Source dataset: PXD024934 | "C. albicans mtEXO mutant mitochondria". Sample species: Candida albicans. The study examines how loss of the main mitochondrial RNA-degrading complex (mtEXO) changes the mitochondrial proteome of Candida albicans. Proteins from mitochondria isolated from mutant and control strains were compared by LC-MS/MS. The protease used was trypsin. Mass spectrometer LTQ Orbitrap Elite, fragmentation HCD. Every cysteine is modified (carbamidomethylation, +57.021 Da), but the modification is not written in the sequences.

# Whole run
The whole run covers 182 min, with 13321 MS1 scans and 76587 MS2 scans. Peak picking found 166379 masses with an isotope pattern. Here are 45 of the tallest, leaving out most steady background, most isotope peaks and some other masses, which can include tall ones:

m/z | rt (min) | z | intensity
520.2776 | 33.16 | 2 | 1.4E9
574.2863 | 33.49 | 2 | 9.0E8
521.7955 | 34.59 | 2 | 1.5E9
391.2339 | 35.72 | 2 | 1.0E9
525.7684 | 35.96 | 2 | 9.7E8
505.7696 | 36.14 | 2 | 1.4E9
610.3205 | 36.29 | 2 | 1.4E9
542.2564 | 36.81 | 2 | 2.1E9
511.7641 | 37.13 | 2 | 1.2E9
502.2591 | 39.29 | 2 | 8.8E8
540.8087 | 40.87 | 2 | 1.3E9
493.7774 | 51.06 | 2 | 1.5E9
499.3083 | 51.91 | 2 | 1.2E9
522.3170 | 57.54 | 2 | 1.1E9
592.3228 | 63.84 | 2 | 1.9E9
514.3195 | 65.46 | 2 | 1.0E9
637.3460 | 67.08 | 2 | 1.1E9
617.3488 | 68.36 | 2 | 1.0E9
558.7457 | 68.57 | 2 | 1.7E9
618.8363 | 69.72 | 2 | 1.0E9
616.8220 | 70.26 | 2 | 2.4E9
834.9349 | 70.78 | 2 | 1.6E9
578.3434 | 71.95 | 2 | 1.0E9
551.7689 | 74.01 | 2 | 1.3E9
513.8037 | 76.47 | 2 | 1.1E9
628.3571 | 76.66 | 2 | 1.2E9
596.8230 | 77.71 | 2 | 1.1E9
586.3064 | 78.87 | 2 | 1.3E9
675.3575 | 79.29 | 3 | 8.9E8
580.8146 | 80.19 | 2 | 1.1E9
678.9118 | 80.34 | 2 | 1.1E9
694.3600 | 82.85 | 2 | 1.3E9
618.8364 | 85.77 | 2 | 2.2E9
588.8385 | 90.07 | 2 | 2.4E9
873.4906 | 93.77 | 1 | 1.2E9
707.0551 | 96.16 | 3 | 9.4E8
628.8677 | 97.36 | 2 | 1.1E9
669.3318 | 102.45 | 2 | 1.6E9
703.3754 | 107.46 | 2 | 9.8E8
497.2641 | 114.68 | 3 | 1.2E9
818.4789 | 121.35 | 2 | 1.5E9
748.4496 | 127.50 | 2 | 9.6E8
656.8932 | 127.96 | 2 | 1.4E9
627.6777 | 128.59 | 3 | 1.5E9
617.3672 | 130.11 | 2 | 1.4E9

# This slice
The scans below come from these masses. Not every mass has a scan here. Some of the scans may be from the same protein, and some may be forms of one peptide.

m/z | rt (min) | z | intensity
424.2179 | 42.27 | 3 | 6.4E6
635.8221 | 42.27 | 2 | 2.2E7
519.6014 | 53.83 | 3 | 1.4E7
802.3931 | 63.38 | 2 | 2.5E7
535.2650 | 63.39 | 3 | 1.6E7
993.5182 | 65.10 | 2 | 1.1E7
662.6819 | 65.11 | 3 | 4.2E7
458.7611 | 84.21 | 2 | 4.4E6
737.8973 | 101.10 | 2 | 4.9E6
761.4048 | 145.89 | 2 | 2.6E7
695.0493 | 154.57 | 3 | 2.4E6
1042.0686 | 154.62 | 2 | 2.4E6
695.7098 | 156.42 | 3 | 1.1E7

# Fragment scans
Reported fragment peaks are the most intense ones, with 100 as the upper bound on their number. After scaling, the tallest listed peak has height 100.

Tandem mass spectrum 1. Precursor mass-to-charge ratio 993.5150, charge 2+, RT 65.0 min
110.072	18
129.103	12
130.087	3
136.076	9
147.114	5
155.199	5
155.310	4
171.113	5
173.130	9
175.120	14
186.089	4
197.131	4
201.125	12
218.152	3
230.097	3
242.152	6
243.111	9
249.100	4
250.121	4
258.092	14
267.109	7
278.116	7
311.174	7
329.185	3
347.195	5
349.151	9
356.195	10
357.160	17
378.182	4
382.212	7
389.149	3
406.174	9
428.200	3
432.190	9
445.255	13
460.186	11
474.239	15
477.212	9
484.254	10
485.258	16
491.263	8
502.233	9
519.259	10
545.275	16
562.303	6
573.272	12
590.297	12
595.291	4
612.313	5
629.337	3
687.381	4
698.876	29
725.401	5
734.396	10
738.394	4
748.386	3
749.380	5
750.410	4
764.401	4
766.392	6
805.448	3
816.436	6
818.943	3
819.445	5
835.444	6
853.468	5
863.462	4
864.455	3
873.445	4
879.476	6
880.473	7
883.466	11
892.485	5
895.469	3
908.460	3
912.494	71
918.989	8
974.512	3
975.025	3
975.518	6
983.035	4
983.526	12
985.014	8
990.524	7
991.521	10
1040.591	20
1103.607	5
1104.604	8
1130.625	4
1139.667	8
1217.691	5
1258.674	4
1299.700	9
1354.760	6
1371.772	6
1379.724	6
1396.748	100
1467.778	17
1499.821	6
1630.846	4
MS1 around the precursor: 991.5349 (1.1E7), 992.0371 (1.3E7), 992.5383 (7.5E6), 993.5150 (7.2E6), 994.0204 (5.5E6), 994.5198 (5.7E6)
Assigned peaks: 175.12 y1 +R, 445.26 y4 +AAQ, 687.38 y6 +LE, 912.49 y8 +PQ, 1040.59 y9 +K, 1139.67 y10 +V, 1299.70 y11 +C, 1396.75 y12 +P, 698.88 y12²⁺, 1467.78 y13 +A, 734.40 y13²⁺, 1630.85 y14 +Y, 908.46 y16²⁺ +AN, 171.11 b2 +LG, 242.15 b3 +A, 356.20 b4 +N, 519.26 b5 +Y, 590.30 b6 +A, 895.47 y8-NH3, 1379.72 y12-NH3, 502.23 b5-NH3, 573.27 b6-NH3, 491.26 a5, 562.30 a6, 985.01 precursor-NH3²⁺, 186.09 internal-AN, 230.10 internal-PC-CO, 243.11 internal-GAN, 250.12 internal-NY-CO, 258.09 internal-PC, 278.12 internal-NY, 349.15 internal-ANY, 357.16 internal-PCV, 406.17 internal-GANY, 428.20 internal-APCV, 485.26 internal-PCVK, 136.08 imm(Y)
Suggested sequence: LGANYAPCVKPQLEAAQR, strong, 90%

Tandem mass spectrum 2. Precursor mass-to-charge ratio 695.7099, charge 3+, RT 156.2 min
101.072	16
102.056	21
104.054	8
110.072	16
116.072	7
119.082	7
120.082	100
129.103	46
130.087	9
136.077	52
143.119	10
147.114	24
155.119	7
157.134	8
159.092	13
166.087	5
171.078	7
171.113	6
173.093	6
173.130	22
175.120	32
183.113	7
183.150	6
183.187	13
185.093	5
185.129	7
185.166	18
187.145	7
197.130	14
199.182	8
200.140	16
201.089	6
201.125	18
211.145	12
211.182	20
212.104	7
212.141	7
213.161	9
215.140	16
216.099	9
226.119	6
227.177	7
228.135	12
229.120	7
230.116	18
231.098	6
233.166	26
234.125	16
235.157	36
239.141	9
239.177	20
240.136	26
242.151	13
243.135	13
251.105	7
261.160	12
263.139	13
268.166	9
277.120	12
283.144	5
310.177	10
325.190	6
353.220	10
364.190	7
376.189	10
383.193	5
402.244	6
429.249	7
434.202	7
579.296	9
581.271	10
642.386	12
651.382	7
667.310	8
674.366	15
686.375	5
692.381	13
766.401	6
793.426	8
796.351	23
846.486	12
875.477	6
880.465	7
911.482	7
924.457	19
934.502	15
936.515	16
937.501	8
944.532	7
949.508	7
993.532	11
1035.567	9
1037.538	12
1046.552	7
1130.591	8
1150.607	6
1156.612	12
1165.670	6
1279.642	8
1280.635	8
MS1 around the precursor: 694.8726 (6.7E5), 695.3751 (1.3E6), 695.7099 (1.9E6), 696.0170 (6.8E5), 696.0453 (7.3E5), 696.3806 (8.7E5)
Assigned peaks: 175.12 y1 +R, 674.37 y5, 1046.55 y9, 197.13 b2 +VP, 102.06 imm(E), 159.09 imm(W)
Suggested sequence: VPVALGN[+0.9840]SGELTATVAEWIR picked at isotope +1, weak, 50%; or VPVALGNSGELTATVAEWIR picked at isotope +2, very weak, 5%

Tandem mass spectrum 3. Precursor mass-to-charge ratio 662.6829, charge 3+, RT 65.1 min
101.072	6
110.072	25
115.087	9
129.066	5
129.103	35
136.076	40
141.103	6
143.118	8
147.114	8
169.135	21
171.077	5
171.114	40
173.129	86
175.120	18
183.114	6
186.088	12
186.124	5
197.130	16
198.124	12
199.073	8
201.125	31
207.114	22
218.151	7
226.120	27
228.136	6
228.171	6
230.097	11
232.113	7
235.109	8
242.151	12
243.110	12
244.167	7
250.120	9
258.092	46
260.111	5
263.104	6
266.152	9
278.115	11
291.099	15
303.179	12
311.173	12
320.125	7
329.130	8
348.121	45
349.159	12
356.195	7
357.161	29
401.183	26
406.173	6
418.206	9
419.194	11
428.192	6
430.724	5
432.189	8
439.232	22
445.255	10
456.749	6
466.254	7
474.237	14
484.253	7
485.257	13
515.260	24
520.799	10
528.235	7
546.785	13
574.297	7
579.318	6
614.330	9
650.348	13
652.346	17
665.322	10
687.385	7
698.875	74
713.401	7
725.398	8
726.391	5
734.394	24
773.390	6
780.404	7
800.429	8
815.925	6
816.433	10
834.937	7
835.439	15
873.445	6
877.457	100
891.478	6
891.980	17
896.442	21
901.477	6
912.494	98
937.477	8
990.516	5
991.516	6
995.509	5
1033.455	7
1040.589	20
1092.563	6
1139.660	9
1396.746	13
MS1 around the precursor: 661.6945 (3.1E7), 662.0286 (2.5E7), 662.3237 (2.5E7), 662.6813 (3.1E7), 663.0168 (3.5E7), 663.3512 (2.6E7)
Same neutral mass as scan 1, at another charge and at about the same time. The peaks in common include scan 1's y4, y6, y8, y9, y10, y12, y12²⁺ and y13²⁺.
Assigned peaks: 175.12 y1 +R, 303.18 y2 +Q, 445.26 y4 +AA, 574.30 y5 +E, 687.39 y6 +L, 912.49 y8 +PQ, 456.75 y8²⁺, 1040.59 y9 +K, 520.80 y9²⁺, 1139.66 y10 +V, 650.35 y11²⁺ +C, 1396.75 y12 +P, 698.88 y12²⁺, 734.39 y13²⁺ +A, 815.93 y14²⁺ +Y, 171.11 b2 +LG, 242.15 b3 +A, 356.20 b4 +N, 143.12 a2, 243.11 internal-GAN, 329.13 internal-APC, 357.16 internal-PCV, 406.17 internal-GANY, 485.26 internal-PCVK, 101.07 imm(Q), 136.08 imm(Y), 816.43 y14²⁺ 13C
Suggested sequence: LGANYAPCVKPQLEAAQR, very strong, 99%

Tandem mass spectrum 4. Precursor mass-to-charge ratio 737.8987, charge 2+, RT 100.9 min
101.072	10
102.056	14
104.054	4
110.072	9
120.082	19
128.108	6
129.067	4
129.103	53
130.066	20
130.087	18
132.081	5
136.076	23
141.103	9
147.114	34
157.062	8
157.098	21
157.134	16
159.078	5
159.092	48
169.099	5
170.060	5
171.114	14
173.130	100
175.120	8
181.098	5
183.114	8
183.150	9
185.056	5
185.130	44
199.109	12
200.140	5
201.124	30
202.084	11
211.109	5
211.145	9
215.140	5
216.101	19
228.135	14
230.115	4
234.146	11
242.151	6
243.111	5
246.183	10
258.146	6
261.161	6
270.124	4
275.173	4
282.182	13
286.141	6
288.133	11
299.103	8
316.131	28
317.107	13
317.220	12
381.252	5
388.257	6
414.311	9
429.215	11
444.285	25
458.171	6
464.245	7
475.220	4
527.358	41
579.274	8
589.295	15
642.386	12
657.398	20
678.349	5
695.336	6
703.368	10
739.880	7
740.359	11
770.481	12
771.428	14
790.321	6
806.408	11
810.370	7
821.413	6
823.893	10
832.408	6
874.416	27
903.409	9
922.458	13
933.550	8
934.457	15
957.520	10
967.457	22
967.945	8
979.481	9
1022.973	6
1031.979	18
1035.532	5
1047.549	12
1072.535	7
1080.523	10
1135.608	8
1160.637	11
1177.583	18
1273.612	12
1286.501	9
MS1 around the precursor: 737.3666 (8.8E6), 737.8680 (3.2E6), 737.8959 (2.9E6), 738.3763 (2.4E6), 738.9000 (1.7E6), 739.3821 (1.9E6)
Assigned peaks: 147.11 y1 +K, 275.17 y2 +Q, 388.26 y3 +L, 703.37 y6 +GEE, 832.41 y7 +E, 979.48 y8 +F, 1080.52 y9 +T, 1177.58 y10 +P, 589.30 y10²⁺, 185.13 b2 +IA, 129.10 y1-H2O, 130.09 y1-NH3, 258.15 y2-NH3, 157.13 a2, 101.07 imm(Q), 102.06 imm(E), 120.08 imm(F)
Suggested sequence: IALPTFEGEELQK, very strong, 99%
Probable second peptide in the scan: SISNDWEDPLAVK/2 at m/z 737.37, with 201.12 b2, 246.18 y2, 317.22 y3, 527.36 y5, 642.39 y6, 771.43 y7, 1072.54 y9, 1273.61 y11

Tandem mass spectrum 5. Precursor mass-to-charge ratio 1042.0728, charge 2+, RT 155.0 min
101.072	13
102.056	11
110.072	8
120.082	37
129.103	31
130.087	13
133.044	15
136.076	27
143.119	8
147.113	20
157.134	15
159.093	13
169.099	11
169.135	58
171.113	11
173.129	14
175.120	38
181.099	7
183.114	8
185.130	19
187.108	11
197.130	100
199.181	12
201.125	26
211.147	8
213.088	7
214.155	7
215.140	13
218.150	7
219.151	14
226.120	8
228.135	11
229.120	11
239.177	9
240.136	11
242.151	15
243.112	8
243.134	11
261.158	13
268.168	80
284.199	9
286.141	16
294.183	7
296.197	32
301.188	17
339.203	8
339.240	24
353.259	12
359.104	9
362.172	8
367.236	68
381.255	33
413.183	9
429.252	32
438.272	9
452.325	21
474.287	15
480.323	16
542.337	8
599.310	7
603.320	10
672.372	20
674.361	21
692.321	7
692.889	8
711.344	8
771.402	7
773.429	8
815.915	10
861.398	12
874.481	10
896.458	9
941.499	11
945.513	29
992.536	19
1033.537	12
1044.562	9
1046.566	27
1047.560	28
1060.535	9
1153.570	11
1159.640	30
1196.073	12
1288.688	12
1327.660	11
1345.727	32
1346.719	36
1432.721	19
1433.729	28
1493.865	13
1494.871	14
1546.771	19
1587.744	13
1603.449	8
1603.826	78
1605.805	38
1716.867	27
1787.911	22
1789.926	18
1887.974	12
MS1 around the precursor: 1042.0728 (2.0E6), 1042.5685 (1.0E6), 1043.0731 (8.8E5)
Assigned peaks: 175.12 y1 +R, 474.29 y3 +WI, 603.32 y4 +E, 674.36 y5 +A, 773.43 y6 +V, 874.48 y7 +T, 945.51 y8 +A, 1046.57 y9 +T, 1159.64 y10 +L, 1288.69 y11 +E, 1345.73 y12 +G, 1432.72 y13 +S, 1546.77 y14 +N, 1603.83 y15 +G, 1716.87 y16 +L, 1787.91 y17 +A, 992.54 y19²⁺ +PV, 197.13 b2 +VP, 296.20 b3 +V, 367.24 b4 +A, 480.32 b5 +L, 169.14 a2, 339.24 a4, 452.33 a5, 1033.54 precursor-NH3²⁺, 242.15 internal-ALG, 268.17 internal-PVA, 284.20 internal-VAL, 438.27 internal-PVALG, 102.06 imm(E), 159.09 imm(W), 1047.56 y9 13C, 1433.73 y13 13C
Suggested sequence: VPVALGNSGELTATVAEWIR, very strong, 99%

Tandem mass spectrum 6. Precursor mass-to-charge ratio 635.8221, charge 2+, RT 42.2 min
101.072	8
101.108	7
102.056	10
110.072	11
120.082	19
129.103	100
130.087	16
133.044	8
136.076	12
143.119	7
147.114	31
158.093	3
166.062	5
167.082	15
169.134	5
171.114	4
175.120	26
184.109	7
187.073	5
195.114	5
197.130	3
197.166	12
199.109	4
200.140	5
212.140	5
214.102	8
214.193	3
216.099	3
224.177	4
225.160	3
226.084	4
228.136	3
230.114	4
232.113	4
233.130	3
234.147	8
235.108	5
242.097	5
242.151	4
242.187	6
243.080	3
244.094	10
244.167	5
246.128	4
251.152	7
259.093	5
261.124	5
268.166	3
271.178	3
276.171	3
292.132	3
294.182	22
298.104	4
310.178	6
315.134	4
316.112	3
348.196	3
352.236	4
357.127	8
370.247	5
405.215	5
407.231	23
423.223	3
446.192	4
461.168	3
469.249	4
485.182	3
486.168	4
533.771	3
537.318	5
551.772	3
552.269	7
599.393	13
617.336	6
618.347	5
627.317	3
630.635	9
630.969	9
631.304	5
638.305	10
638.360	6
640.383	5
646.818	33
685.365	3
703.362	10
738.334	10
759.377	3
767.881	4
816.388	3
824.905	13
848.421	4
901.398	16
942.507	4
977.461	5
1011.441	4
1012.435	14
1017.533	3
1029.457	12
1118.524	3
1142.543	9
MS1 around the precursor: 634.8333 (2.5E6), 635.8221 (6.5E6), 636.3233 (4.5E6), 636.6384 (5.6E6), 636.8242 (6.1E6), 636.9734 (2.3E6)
Assigned peaks: 147.11 y1 +K, 294.18 y2 +F, 423.22 y3 +E, 552.27 y4 +E, 738.33 y6 +GE, 901.40 y7 +Y, 1029.46 y8 +Q, 1142.54 y9 +I, 242.19 b2 +KI, 370.25 b3 +Q, 848.42 b7, 977.46 b8 +E, 129.10 y1-H2O, 130.09 y1-NH3, 276.17 y2-H2O, 405.22 y3-H2O, 1011.44 y8-H2O, 1012.44 y8-NH3, 224.18 b2-H2O, 225.16 b2-NH3, 352.24 b3-H2O, 101.11 a1, 214.19 a2, 101.07 imm(Q), 102.06 imm(E), 120.08 imm(F), 136.08 imm(Y)
Suggested sequence: KIQYGEEEFK, very strong, 99%

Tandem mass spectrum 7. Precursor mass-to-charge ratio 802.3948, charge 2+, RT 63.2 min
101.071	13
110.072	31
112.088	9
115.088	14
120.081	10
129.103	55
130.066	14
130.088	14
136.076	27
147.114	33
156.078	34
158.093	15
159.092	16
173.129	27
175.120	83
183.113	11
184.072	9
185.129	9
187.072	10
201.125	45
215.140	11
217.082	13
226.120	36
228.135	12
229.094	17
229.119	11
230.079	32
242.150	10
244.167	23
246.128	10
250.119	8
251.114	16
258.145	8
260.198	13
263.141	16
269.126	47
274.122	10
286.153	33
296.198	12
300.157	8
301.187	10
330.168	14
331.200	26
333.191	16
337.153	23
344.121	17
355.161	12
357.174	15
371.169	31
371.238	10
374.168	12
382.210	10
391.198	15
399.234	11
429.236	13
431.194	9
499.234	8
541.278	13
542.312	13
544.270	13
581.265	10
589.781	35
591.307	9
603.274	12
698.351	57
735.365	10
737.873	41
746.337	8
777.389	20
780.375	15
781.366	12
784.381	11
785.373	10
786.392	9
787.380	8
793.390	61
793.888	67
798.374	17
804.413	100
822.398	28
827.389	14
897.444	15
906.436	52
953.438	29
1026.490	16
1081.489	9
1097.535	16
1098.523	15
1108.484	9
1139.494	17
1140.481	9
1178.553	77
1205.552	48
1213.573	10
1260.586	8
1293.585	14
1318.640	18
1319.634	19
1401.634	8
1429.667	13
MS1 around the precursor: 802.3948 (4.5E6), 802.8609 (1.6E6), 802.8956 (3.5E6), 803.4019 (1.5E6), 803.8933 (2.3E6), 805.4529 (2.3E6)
Assigned peaks: 175.12 y1 +R, 391.20 y3 +SE, 591.31 y5 +TV, 777.39 y6 +W, 906.44 y7 +E, 1108.48 y9 +SD, 1205.55 y10 +P, 603.27 y10²⁺, 1318.64 y11 +L, 737.87 y12²⁺ +R, 286.15 b2 +ER, 399.23 b3 +L, 698.35 b6 +PSD, 827.39 b7 +E, 1213.57 b10 +WTV, 1429.67 b12 +SE, 158.09 y1-NH3, 374.17 y3-NH3, 269.13 b2-NH3, 382.21 b3-NH3, 371.24 a3, 793.39 precursor-H2O²⁺, 793.89 precursor-NH3²⁺, 112.09 imm(R-NH3), 159.09 imm(W), 1319.63 y11 13C
Suggested sequence: ERLPSDEWTVSER, very strong, 99%

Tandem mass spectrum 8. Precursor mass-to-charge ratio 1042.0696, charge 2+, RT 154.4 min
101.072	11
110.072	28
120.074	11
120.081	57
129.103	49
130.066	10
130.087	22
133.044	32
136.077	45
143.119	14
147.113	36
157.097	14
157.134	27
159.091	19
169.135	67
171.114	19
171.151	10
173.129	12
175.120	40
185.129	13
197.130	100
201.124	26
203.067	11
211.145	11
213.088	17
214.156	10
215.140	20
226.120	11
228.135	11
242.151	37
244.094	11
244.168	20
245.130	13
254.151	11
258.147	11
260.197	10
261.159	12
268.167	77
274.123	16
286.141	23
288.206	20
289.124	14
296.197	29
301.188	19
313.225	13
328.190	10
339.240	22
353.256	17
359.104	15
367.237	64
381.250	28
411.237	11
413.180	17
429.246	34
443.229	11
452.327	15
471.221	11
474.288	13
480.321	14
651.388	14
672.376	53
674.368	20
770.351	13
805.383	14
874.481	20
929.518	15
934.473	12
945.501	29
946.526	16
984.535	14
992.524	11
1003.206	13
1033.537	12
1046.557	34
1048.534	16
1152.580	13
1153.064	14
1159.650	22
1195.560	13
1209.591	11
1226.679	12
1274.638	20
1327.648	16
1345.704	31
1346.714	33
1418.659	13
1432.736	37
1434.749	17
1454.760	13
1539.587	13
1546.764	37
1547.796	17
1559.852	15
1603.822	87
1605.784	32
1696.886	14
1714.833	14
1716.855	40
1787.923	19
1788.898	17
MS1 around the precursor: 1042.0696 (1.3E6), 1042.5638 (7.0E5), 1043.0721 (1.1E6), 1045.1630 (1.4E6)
Same precursor as scan 5. Shared peaks include scan 5's y9, y10, y12, y13, y14, y15, y17 and y19²⁺.
Assigned peaks: 175.12 y1 +R, 288.21 y2 +I, 474.29 y3 +W, 674.37 y5 +AE, 874.48 y7 +TV, 945.50 y8 +A, 1046.56 y9 +T, 1159.65 y10 +L, 1345.70 y12 +GE, 1432.74 y13 +S, 1546.76 y14 +N, 1603.82 y15 +G, 1787.92 y17 +AL, 992.52 y19²⁺ +PV, 197.13 b2 +VP, 296.20 b3 +V, 367.24 b4 +A, 480.32 b5 +L, 651.39 b7 +GN, 169.14 a2, 339.24 a4, 452.33 a5, 1033.54 precursor-NH3²⁺, 242.15 internal-ALG, 268.17 internal-PVA, 381.25 internal-PVAL, 159.09 imm(W), 1346.71 y12 13C
Suggested sequence: VPVALGNSGELTATVAEWIR, very strong, 99%

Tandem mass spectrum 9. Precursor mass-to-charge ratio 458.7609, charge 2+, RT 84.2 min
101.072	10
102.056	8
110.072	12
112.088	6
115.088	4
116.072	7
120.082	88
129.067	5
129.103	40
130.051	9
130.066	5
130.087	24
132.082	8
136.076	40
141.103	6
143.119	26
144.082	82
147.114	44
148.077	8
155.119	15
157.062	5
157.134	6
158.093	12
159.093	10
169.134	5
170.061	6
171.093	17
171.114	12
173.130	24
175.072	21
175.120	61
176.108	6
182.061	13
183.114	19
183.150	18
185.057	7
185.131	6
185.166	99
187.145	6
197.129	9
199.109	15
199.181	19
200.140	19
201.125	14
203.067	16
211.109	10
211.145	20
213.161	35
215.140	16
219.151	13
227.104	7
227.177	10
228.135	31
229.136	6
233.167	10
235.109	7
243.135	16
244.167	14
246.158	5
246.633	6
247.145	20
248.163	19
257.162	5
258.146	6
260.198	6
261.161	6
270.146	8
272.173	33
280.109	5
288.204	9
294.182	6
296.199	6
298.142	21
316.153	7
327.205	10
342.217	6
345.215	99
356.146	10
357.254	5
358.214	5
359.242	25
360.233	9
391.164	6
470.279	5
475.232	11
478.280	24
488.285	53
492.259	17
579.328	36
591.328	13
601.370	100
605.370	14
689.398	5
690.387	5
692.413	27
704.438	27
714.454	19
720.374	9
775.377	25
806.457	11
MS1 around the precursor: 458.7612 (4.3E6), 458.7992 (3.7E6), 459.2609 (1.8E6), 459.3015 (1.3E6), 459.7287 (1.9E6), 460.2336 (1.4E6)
Assigned peaks: 175.12 y1 +R, 246.16 y2 +A, 359.24 y3 +L, 488.29 y4 +E, 601.37 y5 +L, 714.45 y6 +I, 203.07 b2 +DS, 316.15 b3 +I, 158.09 y1-NH3, 342.22 y3-NH3, 470.28 y4-H2O, 185.06 b2-H2O, 298.14 b3-H2O, 175.07 a2, 102.06 imm(E), 112.09 imm(R-NH3)
Suggested sequence: DSILELAR, very strong, 99%

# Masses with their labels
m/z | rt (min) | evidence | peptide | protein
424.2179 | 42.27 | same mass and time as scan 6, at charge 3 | KIQYGEEEFK | BAT21
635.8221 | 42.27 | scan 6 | KIQYGEEEFK | BAT21
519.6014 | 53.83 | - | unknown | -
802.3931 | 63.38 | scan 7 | ERLPSDEWTVSER | BAT21
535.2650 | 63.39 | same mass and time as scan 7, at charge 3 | ERLPSDEWTVSER | BAT21
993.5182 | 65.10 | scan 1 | LGANYAPCVKPQLEAAQR | BAT21
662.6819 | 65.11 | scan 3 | LGANYAPCVKPQLEAAQR | BAT21
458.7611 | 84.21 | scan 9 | DSILELAR | BAT21
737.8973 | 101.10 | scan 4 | IALPTFEGEELQK | BAT21
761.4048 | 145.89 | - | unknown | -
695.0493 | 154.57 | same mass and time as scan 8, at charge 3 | VPVALGNSGELTATVAEWIR | BAT21
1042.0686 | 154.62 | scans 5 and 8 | VPVALGNSGELTATVAEWIR | BAT21
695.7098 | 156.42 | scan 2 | VPVALGN[+0.9840]SGELTATVAEWIR picked at isotope +1 (uncertain) | BAT21, if the peptide is right

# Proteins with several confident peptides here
- Scans 1, 3, 4, 5, 6, 7, 8 and 9: 6 peptides of Branched-chain-amino-acid aminotransferase (BAT21, A0A1D8PH42). These scans cover residues 130-142, 225-242, 294-314 and 357-386 of its 393 residues. Scan 2 may belong here too.